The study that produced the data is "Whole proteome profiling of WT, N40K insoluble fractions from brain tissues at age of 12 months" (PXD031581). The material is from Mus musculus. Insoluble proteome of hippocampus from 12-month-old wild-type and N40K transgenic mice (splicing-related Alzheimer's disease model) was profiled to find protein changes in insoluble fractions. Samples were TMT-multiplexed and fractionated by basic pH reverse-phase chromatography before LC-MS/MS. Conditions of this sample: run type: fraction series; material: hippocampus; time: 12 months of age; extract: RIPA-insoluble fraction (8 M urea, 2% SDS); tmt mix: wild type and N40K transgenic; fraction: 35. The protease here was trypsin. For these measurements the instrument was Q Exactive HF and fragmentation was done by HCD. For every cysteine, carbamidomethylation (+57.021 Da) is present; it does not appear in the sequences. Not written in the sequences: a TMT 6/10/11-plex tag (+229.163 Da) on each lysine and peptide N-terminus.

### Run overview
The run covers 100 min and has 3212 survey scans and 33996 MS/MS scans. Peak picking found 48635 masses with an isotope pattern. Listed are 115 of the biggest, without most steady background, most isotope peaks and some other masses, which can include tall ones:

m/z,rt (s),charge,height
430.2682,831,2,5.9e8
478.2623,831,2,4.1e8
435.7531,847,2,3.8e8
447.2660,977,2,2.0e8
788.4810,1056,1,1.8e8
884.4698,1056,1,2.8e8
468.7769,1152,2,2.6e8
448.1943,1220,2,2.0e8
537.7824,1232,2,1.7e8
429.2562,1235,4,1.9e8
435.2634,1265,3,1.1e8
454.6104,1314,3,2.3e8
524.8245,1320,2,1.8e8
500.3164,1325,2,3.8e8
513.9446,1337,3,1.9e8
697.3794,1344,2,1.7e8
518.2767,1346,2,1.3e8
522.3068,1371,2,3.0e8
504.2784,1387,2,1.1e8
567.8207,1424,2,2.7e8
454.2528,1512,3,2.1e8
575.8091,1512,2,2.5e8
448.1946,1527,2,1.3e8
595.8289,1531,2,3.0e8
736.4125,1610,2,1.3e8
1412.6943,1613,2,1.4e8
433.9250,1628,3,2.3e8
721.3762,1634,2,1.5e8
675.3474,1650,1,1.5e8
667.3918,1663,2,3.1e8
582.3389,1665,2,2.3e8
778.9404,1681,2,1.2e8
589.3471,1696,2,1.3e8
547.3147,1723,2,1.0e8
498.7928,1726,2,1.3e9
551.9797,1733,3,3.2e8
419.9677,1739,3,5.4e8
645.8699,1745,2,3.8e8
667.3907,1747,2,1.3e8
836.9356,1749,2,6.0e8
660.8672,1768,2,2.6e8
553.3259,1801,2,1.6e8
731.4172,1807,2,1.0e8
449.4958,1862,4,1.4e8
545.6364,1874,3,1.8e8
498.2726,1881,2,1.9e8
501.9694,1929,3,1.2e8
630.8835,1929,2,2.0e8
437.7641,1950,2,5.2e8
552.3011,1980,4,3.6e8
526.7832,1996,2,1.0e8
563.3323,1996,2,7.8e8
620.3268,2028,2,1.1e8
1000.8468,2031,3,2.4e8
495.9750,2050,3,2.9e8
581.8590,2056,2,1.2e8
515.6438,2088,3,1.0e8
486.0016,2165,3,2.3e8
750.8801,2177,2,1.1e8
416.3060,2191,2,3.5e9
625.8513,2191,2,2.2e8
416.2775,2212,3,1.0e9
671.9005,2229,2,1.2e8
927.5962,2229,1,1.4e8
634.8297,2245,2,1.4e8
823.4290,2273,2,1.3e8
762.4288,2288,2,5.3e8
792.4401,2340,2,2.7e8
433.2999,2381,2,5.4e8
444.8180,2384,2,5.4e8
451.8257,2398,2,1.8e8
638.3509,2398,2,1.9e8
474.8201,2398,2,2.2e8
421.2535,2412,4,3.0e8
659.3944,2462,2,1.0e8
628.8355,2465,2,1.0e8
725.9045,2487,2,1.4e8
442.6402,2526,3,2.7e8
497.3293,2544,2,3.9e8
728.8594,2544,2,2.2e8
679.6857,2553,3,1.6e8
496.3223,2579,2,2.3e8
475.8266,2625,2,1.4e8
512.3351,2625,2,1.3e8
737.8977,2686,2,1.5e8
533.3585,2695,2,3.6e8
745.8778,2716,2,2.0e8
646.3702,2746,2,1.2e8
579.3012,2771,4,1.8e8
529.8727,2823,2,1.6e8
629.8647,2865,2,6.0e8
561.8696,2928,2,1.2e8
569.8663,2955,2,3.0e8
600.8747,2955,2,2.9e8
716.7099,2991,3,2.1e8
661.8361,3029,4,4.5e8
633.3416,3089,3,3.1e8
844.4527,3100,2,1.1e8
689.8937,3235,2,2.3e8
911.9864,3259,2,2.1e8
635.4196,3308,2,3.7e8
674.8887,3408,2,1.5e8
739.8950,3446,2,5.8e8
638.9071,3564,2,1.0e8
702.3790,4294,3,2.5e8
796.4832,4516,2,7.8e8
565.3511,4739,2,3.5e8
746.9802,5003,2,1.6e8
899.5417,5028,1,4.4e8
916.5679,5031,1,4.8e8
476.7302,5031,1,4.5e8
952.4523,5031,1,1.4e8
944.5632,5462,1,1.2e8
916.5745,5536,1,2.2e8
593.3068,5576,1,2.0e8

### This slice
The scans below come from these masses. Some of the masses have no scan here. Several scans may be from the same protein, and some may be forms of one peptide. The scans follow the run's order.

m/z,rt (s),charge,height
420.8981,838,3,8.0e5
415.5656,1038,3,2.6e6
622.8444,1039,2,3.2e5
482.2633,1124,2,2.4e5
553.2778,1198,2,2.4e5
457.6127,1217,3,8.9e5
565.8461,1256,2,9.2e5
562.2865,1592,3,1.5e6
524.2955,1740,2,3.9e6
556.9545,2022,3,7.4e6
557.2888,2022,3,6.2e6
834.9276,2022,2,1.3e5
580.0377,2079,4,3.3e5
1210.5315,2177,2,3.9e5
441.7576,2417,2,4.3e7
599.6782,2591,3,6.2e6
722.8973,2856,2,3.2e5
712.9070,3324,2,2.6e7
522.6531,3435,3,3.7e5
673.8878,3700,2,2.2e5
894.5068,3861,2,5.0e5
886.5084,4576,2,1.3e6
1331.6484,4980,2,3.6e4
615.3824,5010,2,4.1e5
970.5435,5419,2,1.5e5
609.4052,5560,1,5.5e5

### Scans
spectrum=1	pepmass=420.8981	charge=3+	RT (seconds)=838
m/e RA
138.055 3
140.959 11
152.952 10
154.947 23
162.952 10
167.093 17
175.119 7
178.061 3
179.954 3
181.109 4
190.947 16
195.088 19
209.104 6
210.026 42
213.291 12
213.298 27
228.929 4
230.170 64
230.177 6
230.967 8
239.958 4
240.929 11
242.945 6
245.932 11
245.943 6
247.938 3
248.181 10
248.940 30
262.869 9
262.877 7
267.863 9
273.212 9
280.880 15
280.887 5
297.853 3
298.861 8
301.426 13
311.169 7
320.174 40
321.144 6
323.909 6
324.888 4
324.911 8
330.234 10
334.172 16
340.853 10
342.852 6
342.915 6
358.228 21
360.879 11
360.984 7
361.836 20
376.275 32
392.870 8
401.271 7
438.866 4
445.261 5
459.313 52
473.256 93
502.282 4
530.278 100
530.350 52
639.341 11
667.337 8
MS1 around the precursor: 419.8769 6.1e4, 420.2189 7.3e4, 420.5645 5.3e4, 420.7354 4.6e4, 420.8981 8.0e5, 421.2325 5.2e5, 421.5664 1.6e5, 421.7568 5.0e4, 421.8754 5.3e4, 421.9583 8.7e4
Fragment matches:
376.275: y1
358.228: b1
473.256: b2
530.278: b3
667.337: b4
334.172: b4^2
459.313: y2-64
530.350: y3-64
330.234: a1
445.261: a2
502.282: a3
639.341: a4
230.170: tag ion
Sequence: QN(deam)GHAM(ox)K - fairly high, 95%

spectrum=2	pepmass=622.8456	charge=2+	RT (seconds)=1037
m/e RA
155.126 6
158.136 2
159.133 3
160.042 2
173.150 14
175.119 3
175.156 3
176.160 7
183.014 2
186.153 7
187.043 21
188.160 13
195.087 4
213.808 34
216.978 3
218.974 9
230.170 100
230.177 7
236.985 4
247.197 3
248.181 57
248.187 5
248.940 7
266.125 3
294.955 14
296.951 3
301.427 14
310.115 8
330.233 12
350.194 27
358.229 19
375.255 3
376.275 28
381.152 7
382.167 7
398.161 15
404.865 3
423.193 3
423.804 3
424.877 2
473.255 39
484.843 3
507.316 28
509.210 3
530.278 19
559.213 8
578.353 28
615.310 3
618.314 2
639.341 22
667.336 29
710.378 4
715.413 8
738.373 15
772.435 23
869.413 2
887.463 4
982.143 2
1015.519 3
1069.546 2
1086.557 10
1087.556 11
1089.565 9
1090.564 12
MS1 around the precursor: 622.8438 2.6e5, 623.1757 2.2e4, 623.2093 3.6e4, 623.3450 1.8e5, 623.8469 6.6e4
Against scan 1, the neutral mass is about 16.00 Da lighter. Recurring here: scan 1's b1, b2, b3, b4 and y1.
Fragment matches:
376.275: y1
507.316: y2
578.353: y3
715.413: y4
772.435: y5
887.463: y6
358.229: b1
473.255: b2
530.278: b3
667.336: b4
738.373: b5
869.413: b6
330.233: a1
639.341: a4
710.378: a5
266.125: internal GHA
310.115: internal N(deam)GH
381.152: internal N(deam)GHA
230.170: tag ion
Sequence: QN(deam)GHAMK - high, 99%

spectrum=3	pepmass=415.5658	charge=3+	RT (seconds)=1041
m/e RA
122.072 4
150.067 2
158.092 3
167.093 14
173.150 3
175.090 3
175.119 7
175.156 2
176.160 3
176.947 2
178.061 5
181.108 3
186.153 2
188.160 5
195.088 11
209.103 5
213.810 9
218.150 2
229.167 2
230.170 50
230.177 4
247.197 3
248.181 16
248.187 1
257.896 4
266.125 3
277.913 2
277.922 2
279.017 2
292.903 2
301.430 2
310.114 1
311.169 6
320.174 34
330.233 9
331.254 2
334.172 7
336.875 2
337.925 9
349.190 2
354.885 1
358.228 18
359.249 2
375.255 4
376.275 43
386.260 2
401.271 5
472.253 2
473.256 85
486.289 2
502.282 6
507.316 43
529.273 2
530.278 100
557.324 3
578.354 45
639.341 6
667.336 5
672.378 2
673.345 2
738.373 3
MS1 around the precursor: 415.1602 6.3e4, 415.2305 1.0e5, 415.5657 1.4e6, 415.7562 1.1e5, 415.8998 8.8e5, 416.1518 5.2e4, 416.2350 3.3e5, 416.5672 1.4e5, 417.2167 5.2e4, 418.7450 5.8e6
The same neutral mass as scan 2, in a different charge state and at about the same time. The peaks in common include scan 2's b1, b2, b3, b4, b5, y1, y2 and y3.
Fragment matches:
376.275: y1
507.316: y2
578.354: y3
358.228: b1
473.256: b2
530.278: b3
667.336: b4
334.172: b4^2
738.373: b5
359.249: y1-17
330.233: a1
502.282: a3
639.341: a4
167.093: internal GH-28
181.108: internal HA-28
195.088: internal GH
209.103: internal HA
266.125: internal GHA
310.114: internal N(deam)GH
230.170: tag ion
Sequence: QN(deam)GHAMK - high, 99%

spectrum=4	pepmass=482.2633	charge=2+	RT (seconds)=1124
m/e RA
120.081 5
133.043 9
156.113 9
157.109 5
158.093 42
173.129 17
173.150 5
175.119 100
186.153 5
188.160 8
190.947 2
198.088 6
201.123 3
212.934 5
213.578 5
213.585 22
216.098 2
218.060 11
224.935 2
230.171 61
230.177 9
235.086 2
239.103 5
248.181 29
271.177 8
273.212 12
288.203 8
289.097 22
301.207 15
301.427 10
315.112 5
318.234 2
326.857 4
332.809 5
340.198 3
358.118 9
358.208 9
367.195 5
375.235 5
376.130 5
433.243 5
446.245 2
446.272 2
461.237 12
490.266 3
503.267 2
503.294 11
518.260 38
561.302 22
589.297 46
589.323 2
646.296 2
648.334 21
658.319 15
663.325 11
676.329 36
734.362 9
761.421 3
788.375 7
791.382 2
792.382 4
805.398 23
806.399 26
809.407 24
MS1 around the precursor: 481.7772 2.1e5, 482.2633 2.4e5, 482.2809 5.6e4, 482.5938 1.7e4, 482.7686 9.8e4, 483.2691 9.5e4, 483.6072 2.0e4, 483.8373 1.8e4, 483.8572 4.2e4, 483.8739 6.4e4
Fragment matches:
175.119: y1
288.203: y2
375.235: y3
446.272: y4
503.294: y5
663.325: y6
301.207: b1
461.237: b2
518.260: b3
589.297: b4
676.329: b5
157.109: y1-18
158.093: y1-17
271.177: y2-17
358.208: y3-17
646.296: y6-17
658.319: b5-18
273.212: a1
433.243: a2
490.266: a3
561.302: a4
648.334: a5
173.129: internal SL-28
198.088: internal GAS-18
201.123: internal SL
216.098: internal GAS
218.060: internal CG
289.097: internal CGA
376.130: internal CGAS
133.043: imm(C(cam))
230.171: tag ion
Sequence: ACGASLR - fairly high, 90%

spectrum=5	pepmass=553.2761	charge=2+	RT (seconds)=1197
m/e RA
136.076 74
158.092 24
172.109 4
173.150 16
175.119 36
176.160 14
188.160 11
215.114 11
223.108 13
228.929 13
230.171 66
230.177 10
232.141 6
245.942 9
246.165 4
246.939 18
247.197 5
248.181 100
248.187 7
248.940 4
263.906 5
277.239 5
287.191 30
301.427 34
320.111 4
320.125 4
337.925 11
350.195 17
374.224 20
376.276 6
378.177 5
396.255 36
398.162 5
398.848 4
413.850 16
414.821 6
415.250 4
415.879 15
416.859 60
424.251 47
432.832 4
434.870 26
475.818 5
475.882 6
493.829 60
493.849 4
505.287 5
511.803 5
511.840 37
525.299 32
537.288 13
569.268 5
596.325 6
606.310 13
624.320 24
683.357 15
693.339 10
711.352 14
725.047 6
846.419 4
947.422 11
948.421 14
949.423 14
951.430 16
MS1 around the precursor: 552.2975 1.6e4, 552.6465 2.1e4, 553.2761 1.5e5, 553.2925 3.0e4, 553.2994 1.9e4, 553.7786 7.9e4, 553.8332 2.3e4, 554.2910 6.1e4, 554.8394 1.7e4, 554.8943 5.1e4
Fragment matches:
175.119: y1
232.141: y2
569.268: y5
287.191: b1
374.224: b2
537.288: b3
624.320: b4
711.352: b5
158.092: y1-17
215.114: y2-17
378.177: y3-17
606.310: b4-18
693.339: b5-18
596.325: a4
683.357: a5
136.076: imm(Y)
230.171: tag ion
Sequence: GSYSSYGR - fairly high, 95%

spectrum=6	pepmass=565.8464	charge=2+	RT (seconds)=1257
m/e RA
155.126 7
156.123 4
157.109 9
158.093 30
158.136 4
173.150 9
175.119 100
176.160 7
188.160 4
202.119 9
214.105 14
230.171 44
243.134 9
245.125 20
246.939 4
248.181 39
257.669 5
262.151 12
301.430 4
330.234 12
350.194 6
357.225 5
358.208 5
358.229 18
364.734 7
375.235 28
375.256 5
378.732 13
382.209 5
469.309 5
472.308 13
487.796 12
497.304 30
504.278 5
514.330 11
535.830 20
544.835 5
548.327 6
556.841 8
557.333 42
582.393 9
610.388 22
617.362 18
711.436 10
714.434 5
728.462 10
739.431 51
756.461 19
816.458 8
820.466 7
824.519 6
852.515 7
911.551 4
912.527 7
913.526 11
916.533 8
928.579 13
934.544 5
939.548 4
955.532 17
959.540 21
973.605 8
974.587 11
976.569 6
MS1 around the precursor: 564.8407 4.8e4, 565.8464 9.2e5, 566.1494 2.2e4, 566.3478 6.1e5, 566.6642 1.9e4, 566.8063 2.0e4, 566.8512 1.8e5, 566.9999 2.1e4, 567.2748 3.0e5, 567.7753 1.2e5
Fragment matches:
175.119: y1
262.151: y2
375.235: y3
504.278: y4
617.362: y5
358.229: b1
514.330: b2
756.461: b4
378.732: b4^2
157.109: y1-18
158.093: y1-17
245.125: y2-17
357.225: y3-18
358.208: y3-17
497.304: b2-17
610.388: b3-17
739.431: b4-17
852.515: b5-17
939.548: b6-17
330.234: a1
728.462: a4
556.841: parent-18^2
557.333: parent-17^2
243.134: internal IE
230.171: tag ion
Sequence: QRIEISR - high, 99%

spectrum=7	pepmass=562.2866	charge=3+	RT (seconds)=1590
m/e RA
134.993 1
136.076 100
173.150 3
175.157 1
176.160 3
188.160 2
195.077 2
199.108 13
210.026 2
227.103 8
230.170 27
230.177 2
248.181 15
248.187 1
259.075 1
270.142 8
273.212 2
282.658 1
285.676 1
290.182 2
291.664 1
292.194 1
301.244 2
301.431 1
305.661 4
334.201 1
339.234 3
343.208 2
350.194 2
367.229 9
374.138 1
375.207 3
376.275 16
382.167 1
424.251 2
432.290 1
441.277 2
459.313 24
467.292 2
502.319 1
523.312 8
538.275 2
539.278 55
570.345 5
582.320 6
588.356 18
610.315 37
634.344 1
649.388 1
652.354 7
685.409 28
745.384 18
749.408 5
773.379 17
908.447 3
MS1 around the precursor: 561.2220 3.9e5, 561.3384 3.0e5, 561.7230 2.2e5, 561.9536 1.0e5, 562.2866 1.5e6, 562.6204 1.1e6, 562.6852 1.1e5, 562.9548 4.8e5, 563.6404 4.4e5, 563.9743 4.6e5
Fragment matches:
376.275: y1
523.312: y2
652.354: y3
749.408: y4
375.207: y4^2
538.275: y6^2
367.229: b1
424.251: b2
539.278: b3
270.142: b3^2
610.315: b4
305.661: b4^2
773.379: b5
459.313: y2-64
588.356: y3-64
634.344: y3-18
685.409: y4-64
343.208: y4-64^2
339.234: a1
582.320: a4
745.384: a5
199.108: internal PE-28
227.103: internal PE
374.138: internal PEM(ox)
136.076: imm(Y)
230.170: tag ion
Sequence: HGDAYYPEM(ox)K - high, 99%

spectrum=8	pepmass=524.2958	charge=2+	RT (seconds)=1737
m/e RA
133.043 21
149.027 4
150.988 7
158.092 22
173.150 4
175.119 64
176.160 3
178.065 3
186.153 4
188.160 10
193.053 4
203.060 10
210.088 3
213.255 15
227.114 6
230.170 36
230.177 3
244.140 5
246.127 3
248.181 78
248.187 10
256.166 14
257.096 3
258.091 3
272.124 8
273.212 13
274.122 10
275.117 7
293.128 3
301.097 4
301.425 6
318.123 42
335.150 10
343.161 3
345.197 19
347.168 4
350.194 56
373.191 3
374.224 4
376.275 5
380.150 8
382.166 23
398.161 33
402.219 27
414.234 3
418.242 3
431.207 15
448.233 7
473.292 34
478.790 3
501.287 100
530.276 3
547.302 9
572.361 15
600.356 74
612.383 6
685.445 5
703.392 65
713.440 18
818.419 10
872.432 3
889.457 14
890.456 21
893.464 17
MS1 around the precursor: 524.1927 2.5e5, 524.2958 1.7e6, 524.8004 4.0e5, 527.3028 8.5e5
Fragment matches:
175.119: y1
335.150: y2
448.233: y3
547.302: y4
703.392: y6
345.197: b1
402.219: b2
501.287: b3
600.356: b4
713.440: b5
158.092: y1-17
318.123: y2-17
431.207: y3-17
530.276: y4-17
374.224: a2
473.292: a3
572.361: a4
685.445: a5
246.127: internal LC-28
256.166: internal GVV
274.122: internal LC
373.191: internal VLC
133.043: imm(C(cam))
230.170: tag ion
Sequence: DGVVLCR - high, 99%

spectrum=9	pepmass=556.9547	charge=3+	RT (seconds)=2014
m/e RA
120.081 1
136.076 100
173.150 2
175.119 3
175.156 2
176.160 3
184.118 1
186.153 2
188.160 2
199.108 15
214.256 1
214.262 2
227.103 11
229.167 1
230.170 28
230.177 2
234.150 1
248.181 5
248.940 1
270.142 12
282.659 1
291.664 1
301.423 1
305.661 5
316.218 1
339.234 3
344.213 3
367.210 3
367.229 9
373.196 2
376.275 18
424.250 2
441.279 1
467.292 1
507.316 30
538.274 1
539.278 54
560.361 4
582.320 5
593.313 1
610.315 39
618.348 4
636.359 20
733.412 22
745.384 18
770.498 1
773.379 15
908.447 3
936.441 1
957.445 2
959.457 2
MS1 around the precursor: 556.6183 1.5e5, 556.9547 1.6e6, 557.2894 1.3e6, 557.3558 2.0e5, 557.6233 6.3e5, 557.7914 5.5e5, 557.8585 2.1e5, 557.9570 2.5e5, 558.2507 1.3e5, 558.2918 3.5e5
Compared with scan 7, this peptide measures about 16.00 Da lighter. Shared peaks include scan 7's b1, b2, b3, b3^2, b4, b4^2, b5 and y1. Shifted by that mass, divided by the ion's charge: scan 7's y2 to 507.316, y3 to 636.359, y4 to 733.412, y4^2 to 367.210.
Fragment matches:
376.275: y1
507.316: y2
636.359: y3
733.412: y4
367.210: y4^2
367.229: b1
184.118: b1^2
424.250: b2
539.278: b3
270.142: b3^2
610.315: b4
305.661: b4^2
773.379: b5
936.441: b6
618.348: y3-18
339.234: a1
582.320: a4
745.384: a5
908.447: a6
199.108: internal PE-28
227.103: internal PE
136.076: imm(Y)
230.170: tag ion
Sequence: HGDAYYPEMK - high, 99%

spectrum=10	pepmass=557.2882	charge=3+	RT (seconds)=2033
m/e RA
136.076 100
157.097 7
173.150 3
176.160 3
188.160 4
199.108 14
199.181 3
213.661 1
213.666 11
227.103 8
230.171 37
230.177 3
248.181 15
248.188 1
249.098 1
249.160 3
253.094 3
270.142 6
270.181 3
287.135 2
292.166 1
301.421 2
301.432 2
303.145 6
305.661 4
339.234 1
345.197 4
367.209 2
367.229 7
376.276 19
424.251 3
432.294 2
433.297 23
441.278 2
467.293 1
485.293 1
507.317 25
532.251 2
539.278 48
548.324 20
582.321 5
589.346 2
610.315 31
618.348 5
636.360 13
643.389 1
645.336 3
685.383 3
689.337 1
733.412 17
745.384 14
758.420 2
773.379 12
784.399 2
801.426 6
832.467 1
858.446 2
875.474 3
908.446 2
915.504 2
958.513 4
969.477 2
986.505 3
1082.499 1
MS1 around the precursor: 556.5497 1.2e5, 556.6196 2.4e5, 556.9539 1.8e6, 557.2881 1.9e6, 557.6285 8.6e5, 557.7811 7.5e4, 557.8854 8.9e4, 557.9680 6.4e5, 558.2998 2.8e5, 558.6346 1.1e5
Fragment matches:
376.276: y1
507.317: y2
636.360: y3
733.412: y4
367.209: y4^2
367.229: b1
424.251: b2
539.278: b3
270.142: b3^2
610.315: b4
305.661: b4^2
773.379: b5
618.348: y3-18
339.234: a1
582.321: a4
745.384: a5
199.108: internal PE-28
227.103: internal PE
136.076: imm(Y)
230.171: tag ion
Sequence: HGDAYYPEMK isolated at M+1 - high, 99%

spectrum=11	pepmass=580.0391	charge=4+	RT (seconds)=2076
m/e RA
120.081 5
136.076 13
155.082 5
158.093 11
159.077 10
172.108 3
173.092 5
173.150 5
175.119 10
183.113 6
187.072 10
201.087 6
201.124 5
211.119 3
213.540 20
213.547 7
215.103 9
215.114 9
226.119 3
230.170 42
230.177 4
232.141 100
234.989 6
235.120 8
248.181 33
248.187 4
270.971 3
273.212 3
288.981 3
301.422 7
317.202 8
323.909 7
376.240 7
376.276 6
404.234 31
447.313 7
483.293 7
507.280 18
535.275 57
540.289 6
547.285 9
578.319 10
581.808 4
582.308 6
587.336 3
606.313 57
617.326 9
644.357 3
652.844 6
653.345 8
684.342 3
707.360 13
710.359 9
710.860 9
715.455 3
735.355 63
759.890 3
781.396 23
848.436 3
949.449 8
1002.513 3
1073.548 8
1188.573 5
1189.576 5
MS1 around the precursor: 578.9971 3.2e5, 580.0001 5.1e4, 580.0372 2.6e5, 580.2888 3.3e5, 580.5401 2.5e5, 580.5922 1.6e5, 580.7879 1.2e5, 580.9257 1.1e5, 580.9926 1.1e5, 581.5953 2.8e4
Fragment matches:
175.119: y1
232.141: y2
547.285: y5
684.342: y6
781.396: y7
540.289: y10^2
317.202: b1
404.234: b2
535.275: b3
606.313: b4
735.355: b5
949.449: b7
158.093: y1-17
215.114: y2-17
376.240: a2
507.280: a3
578.319: a4
707.360: a5
159.077: internal DA-28
173.092: internal AE-28
183.113: internal SI-18
187.072: internal DA
201.087: internal AE
201.124: internal SI
215.103: internal VD
235.120: internal PH
230.170: tag ion
Sequence: SSMAEVDAAM(ox)AARPHSIDGR - high, 99%

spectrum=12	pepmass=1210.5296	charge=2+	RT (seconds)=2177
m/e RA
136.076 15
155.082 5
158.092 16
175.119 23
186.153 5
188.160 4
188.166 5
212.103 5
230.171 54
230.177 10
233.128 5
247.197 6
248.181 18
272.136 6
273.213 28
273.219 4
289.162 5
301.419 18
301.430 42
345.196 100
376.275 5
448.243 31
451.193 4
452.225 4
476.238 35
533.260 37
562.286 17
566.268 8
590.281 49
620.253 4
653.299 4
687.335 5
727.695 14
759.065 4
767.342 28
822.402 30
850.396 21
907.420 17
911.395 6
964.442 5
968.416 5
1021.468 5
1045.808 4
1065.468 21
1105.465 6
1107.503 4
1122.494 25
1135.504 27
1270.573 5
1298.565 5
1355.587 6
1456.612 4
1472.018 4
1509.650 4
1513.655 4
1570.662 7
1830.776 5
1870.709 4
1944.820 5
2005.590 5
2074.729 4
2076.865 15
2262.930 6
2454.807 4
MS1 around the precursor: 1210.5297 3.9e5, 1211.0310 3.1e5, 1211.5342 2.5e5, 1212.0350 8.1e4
Fragment matches:
175.119: y1
289.162: y3
452.225: y4
566.268: y6
653.299: y7
767.342: y9
911.395: y11
968.416: y12
1065.468: y13
1122.494: y14
1456.612: y17
1570.662: y19
1830.776: y21
1944.820: y23
345.196: b1
476.238: b2
533.260: b3
590.281: b4
687.335: b5
850.396: b6
907.420: b7
964.442: b8
1021.468: b9
1135.504: b10
1298.565: b11
1355.587: b12
1509.650: b14
158.092: y1-17
272.136: y3-17
1105.465: y14-17
448.243: a2
562.286: a4
822.402: a6
1107.503: a10
1270.573: a11
155.082: internal GP
212.103: internal GGP
136.076: imm(Y)
230.171: tag ion
Sequence: N(deam)MGGPYGGGNYGPGGSGGSGGYGGR - high, 99%

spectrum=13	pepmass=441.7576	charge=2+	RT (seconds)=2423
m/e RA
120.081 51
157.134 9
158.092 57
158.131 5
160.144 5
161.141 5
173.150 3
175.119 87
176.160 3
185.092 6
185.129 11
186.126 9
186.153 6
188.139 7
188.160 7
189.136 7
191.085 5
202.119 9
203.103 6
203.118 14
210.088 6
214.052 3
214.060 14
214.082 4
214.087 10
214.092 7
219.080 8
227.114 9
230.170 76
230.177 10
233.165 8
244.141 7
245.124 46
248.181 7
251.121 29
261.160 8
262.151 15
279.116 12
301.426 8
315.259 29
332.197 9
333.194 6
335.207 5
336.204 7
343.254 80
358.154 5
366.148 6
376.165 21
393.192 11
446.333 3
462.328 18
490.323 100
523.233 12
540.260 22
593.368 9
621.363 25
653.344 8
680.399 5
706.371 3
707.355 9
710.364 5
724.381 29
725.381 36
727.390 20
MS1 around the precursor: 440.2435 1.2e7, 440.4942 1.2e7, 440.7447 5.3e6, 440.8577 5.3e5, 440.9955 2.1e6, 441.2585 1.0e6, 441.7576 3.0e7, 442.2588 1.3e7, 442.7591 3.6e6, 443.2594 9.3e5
Fragment matches: nothing assigned
Sequence: no peptide assigned

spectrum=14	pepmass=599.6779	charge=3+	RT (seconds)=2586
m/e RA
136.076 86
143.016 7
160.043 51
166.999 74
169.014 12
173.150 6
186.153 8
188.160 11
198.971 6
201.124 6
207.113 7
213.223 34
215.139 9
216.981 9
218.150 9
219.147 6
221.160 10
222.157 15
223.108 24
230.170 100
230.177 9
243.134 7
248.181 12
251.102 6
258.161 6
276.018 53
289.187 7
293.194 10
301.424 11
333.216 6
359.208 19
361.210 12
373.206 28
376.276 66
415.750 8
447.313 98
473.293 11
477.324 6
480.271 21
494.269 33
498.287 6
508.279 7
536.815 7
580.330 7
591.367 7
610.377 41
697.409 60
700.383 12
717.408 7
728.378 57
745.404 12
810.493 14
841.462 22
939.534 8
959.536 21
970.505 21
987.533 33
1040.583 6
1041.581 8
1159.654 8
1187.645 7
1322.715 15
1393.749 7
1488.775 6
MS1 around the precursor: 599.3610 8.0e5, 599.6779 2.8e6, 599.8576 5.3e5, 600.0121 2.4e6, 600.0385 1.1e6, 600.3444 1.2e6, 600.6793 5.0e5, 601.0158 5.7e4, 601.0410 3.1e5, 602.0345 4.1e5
Fragment matches:
376.276: y1
447.313: y2
610.377: y3
697.409: y4
810.493: y5
939.534: y6
258.161: b2^2
745.404: b4
373.206: b4^2
987.533: b6
494.269: b6^2
1187.645: b8
498.287: b2-17
728.378: b4-17
841.462: b5-17
970.505: b6-17
717.408: a4
959.536: a6
1159.654: a8
201.124: internal LS
215.139: internal EI-28
223.108: internal SY-28
243.134: internal EI
251.102: internal SY
136.076: imm(Y)
230.170: tag ion
Sequence: ERTEIELSYAK - high, 99%

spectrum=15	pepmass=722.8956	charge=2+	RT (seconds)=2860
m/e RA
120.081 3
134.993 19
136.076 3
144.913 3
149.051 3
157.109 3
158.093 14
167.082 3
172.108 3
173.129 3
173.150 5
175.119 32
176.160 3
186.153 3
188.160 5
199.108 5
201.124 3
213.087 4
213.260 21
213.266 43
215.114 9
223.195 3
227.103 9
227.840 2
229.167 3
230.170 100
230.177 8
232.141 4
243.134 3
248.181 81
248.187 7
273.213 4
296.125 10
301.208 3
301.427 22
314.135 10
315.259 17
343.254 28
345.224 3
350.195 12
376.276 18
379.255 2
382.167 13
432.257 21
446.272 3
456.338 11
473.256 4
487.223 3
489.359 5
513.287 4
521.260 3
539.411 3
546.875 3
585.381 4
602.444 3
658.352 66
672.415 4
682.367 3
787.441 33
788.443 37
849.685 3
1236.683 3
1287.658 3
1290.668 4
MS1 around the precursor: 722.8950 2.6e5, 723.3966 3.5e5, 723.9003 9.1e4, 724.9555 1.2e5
Fragment matches:
175.119: y1
232.141: y2
345.224: y3
432.257: y4
658.352: y6
343.254: b1
456.338: b2
585.381: b3
672.415: b4
787.441: b5
157.109: y1-18
158.093: y1-17
215.114: y2-17
315.259: a1
296.125: internal PES-18
314.135: internal PES
230.170: tag ion
Sequence: LLESDPESIGR - high, 99%

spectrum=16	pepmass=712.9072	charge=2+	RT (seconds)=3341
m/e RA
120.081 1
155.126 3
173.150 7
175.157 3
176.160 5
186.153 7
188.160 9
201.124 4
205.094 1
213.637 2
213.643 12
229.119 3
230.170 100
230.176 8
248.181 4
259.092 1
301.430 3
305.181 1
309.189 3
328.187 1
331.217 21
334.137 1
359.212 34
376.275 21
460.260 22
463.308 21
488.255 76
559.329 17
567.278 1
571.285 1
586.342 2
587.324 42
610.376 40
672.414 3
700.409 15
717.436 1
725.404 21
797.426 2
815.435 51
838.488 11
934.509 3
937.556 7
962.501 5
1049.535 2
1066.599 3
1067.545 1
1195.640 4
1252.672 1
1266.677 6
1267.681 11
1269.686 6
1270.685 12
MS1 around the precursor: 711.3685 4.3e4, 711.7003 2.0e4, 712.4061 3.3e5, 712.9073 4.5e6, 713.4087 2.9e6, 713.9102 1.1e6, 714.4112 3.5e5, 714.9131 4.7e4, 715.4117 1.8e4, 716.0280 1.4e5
Fragment matches:
376.275: y1
463.308: y2
610.376: y3
725.404: y4
838.488: y5
937.556: y6
1066.599: y7
359.212: b1
488.255: b2
587.324: b3
700.409: b4
815.435: b5
962.501: b6
1049.535: b7
797.426: b5-18
331.217: a1
460.260: a2
559.329: a3
672.414: a4
934.509: a6
201.124: internal EV-28
229.119: internal EV
328.187: internal VID
120.081: imm(F)
230.170: tag ion
Sequence: EEVIDFSK - high, 99%

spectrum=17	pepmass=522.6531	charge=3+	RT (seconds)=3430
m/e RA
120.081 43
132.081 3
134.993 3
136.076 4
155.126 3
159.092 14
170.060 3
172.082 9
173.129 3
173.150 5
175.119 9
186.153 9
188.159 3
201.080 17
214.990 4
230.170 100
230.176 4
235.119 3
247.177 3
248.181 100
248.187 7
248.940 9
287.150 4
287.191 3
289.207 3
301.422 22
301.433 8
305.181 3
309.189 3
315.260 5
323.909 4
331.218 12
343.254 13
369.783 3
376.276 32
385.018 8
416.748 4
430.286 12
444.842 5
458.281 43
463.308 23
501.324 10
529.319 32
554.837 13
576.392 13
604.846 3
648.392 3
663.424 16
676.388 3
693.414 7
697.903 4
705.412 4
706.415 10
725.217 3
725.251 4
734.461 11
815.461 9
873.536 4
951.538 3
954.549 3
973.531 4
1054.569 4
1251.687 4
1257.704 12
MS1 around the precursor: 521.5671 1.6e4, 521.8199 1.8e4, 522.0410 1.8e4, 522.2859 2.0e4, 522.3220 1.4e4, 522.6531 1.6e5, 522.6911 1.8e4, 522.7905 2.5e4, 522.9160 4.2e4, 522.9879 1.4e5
Fragment matches:
376.276: y1
463.308: y2
576.392: y3
663.424: y4
734.461: y5
554.837: y8^2
343.254: b1
458.281: b2
529.319: b3
676.388: b4
416.748: b5^2
873.536: y6-17
815.461: b5-17
973.531: b7-17
315.260: a1
430.286: a2
501.324: a3
648.392: a4
120.081: imm(F)
230.170: tag ion
Sequence: IDAFRASLSK - high, 99%

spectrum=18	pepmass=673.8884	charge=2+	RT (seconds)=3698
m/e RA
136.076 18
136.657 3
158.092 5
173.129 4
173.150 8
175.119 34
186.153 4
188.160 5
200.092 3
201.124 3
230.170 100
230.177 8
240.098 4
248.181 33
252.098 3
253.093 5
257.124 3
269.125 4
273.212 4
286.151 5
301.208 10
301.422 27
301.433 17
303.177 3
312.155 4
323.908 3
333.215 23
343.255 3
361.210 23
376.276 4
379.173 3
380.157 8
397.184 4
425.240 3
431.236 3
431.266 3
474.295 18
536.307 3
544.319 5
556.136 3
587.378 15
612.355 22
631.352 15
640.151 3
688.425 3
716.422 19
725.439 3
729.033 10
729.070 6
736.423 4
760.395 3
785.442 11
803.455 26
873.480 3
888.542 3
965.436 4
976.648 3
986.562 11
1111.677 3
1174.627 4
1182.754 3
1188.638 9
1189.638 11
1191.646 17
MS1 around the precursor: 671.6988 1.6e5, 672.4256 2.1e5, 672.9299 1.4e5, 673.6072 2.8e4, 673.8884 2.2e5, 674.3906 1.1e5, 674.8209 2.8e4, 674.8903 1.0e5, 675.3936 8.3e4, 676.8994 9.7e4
Fragment matches:
175.119: y1
303.177: y2
431.236: y3
544.319: y4
631.352: y5
760.395: y6
873.480: y7
986.562: y8
361.210: b1
474.295: b2
587.378: b3
716.422: b4
803.455: b5
158.092: y1-17
286.151: y2-17
785.442: b5-18
333.215: a1
688.425: a4
230.170: tag ion
Sequence: MLLESLQQR - high, 99%

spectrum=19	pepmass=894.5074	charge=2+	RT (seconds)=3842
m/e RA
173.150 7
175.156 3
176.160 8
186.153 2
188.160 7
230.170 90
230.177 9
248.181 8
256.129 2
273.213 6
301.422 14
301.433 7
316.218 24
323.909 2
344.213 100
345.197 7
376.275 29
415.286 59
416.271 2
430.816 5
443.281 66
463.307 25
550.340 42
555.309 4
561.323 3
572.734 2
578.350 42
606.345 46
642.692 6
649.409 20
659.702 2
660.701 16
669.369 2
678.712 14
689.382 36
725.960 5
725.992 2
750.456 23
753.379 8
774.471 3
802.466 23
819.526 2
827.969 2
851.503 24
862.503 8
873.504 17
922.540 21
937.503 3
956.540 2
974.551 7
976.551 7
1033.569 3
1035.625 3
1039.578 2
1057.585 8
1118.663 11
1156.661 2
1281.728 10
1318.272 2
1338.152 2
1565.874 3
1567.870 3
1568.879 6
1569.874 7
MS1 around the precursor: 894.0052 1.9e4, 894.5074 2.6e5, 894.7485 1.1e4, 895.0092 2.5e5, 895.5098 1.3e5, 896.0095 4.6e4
Fragment matches:
376.275: y1
463.307: y2
550.340: y3
649.409: y4
750.456: y5
851.503: y6
922.540: y7
1035.625: y8
344.213: b1
443.281: b2
606.345: b3
753.379: b4
937.503: b6
1118.663: y9-64
1281.728: y10-64
689.382: b4-64
802.466: b5-64
873.504: b6-64
974.551: b7-64
316.218: a1
415.286: a2
578.350: a3
862.503: parent-64^2
230.170: tag ion
Sequence: NVYM(ox)LATTVSSK - high, 99%

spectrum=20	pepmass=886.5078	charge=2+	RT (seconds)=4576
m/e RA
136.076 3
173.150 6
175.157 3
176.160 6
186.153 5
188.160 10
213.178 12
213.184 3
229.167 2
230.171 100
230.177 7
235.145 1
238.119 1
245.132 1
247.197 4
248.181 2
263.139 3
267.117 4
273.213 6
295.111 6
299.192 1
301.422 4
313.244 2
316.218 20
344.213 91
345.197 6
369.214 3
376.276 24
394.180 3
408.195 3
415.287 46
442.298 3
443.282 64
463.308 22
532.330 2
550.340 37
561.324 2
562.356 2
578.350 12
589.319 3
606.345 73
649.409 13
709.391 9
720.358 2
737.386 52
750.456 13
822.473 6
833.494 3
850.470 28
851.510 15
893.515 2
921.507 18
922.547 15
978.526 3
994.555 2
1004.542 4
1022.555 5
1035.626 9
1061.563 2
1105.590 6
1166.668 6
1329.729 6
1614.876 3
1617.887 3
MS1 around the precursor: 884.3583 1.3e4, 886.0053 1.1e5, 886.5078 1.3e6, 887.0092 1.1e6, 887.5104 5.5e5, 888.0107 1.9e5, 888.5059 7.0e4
Compared with scan 19, this peptide measures about 16.00 Da lighter. The peaks in common include scan 19's y1, y2, y3, y4, y5, y6, y7 and y8. Shifted by that mass: that scan's b4 to 737.386, b6 to 921.507.
Fragment matches:
376.276: y1
463.308: y2
550.340: y3
649.409: y4
750.456: y5
851.510: y6
922.547: y7
1035.626: y8
1166.668: y9
1329.729: y10
344.213: b1
443.282: b2
606.345: b3
737.386: b4
850.470: b5
921.507: b6
1022.555: b7
532.330: y3-18
833.494: y6-18
589.319: b3-17
720.358: b4-17
1004.542: b7-18
1105.590: b8-18
316.218: a1
415.287: a2
578.350: a3
709.391: a4
822.473: a5
893.515: a6
994.555: a7
235.145: internal VY-28
245.132: internal ML
263.139: internal VY
267.117: internal YM-28
295.111: internal YM
394.180: internal VYM
408.195: internal YML
136.076: imm(Y)
230.171: tag ion
Sequence: NVYMLATTVSSK - high, 99%

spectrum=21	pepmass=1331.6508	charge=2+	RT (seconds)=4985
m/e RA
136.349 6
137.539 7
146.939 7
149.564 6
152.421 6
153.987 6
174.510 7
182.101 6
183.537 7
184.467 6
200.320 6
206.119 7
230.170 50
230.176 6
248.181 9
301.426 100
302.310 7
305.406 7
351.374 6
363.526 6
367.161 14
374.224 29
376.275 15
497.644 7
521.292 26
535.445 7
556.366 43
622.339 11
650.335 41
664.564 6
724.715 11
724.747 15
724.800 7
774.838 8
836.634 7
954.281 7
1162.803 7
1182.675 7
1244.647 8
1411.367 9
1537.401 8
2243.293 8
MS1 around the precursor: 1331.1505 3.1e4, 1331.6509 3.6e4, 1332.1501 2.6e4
Fragment matches:
376.275: y1
374.224: b2
521.292: b3
650.335: b4
622.339: a4
230.170: tag ion
Sequence: SGFEPP(ox)GDIEFEDYTQPMK isolated at M+1 - low, 40% or SGFEPPGDIEFEDYTQPM(ox)K isolated at M+1 - very low, 10% or other - low, 50%

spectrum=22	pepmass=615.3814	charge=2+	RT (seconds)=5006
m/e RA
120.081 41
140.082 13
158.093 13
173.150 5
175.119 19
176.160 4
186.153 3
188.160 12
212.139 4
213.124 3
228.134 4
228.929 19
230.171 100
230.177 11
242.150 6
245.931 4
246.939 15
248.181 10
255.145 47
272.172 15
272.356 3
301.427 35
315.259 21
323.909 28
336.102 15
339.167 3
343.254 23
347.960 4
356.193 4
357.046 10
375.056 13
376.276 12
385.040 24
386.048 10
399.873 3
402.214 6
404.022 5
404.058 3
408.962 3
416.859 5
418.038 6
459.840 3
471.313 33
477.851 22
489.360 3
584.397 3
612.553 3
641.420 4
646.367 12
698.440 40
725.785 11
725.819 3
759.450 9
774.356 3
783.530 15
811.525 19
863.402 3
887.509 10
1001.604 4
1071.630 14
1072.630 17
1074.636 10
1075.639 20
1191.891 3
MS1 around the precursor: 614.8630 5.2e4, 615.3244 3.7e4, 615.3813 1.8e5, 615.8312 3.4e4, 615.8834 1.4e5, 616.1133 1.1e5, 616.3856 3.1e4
Fragment matches:
175.119: y1
272.172: y2
646.367: y6
759.450: y7
887.509: y8
343.254: b1
471.313: b2
584.397: b3
641.420: b4
698.440: b5
811.525: b6
158.093: y1-17
255.145: y2-17
402.214: y3-17
315.259: a1
783.530: a6
228.134: internal IGG
356.193: internal QIGG
120.081: imm(F)
230.171: tag ion
Sequence: IQIGGLFPR - high, 99%

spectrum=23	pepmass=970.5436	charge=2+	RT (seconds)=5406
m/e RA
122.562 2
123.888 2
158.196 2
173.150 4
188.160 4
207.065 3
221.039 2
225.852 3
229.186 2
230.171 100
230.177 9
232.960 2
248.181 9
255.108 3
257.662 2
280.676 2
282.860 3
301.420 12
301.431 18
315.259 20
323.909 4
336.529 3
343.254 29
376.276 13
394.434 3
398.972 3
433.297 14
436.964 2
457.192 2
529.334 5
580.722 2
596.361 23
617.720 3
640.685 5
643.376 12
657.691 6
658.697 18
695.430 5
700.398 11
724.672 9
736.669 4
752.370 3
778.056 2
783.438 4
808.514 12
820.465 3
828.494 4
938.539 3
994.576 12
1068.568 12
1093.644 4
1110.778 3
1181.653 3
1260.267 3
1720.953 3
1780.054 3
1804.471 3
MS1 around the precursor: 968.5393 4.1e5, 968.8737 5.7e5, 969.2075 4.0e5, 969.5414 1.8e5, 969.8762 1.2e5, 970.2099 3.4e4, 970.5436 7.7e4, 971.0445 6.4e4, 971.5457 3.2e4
Fragment matches:
376.276: y1
433.297: y2
596.361: y3
695.430: y4
808.514: y5
994.576: y7
1093.644: y8
343.254: b1
529.334: b2
643.376: b3
700.398: b4
783.438: b5-64
1068.568: b8-64
1181.653: b9-64
315.259: a1
938.539: parent-64^2
230.171: tag ion
Sequence: IWNGM(ox)VGELVYGK - high, 99%

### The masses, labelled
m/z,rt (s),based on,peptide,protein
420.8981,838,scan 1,QN(deam)GHAM(ox)K,Pak5
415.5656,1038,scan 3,QN(deam)GHAMK,Pak5
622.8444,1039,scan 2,QN(deam)GHAMK,Pak5
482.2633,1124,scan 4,ACGASLR,Arhgef7
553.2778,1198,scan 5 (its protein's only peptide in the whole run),GSYSSYGR,Tcf4 (rests on one peptide)
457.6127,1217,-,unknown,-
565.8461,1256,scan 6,QRIEISR,Gria2
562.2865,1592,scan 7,HGDAYYPEM(ox)K,Pak5
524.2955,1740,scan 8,DGVVLCR,Arhgef7
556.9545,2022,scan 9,HGDAYYPEMK,Pak5
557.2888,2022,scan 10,HGDAYYPEMK isolated at M+1,Pak5
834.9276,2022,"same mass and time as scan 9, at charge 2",HGDAYYPEMK,Pak5
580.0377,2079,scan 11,SSMAEVDAAM(ox)AARPHSIDGR,Hnrnpa2b1
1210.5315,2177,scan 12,N(deam)MGGPYGGGNYGPGGSGGSGGYGGR,Hnrnpa2b1
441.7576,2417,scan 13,unknown,-
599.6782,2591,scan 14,ERTEIELSYAK,Fnbp1
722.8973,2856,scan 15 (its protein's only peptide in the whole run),LLESDPESIGR,Csmd2 (rests on one peptide)
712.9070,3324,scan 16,EEVIDFSK,Gria2 (or a close relative)
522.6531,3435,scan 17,IDAFRASLSK,Pgk1
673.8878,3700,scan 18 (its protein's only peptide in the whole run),MLLESLQQR,Fbf1 (rests on one peptide)
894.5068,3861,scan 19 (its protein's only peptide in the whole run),NVYM(ox)LATTVSSK,Pgm2l1 (rests on one peptide)
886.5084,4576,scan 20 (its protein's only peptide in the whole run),NVYMLATTVSSK,Pgm2l1 (rests on one peptide)
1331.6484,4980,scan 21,SGFEPP(ox)GDIEFEDYTQPMK isolated at M+1 (only a guess),"Fnbp1, if the peptide is right"
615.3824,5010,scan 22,IQIGGLFPR,Gria2
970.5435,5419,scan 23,IWNGM(ox)VGELVYGK,Gria2 (or a close relative)
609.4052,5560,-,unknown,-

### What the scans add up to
- Scans 1, 2, 3, 7, 9 and 10: 2 peptides of Serine/threonine-protein kinase PAK 5 (Pak5, Q8C015). These scans cover residues 168-174 and 177-186 of its 719 residues.
- Scans 4 and 8: 2 peptides of Rho guanine nucleotide exchange factor 7 (Arhgef7, Q9ES28). These scans cover residues 37-43 and 76-82 of its 862 residues.
- Scans 6, 16, 22 and 23: 4 peptides of Glutamate receptor 2 (Gria2, P23819). These scans cover residues 27-35, 317-323, 480-492 and 507-514 of its 883 residues. 2 of the peptides could also come from a close relative.
- Scans 11 and 12: 2 peptides of Heterogeneous nuclear ribonucleoproteins A2/B1 (Hnrnpa2b1, O88569). These scans cover residues 70-89 and 326-350 of its 353 residues.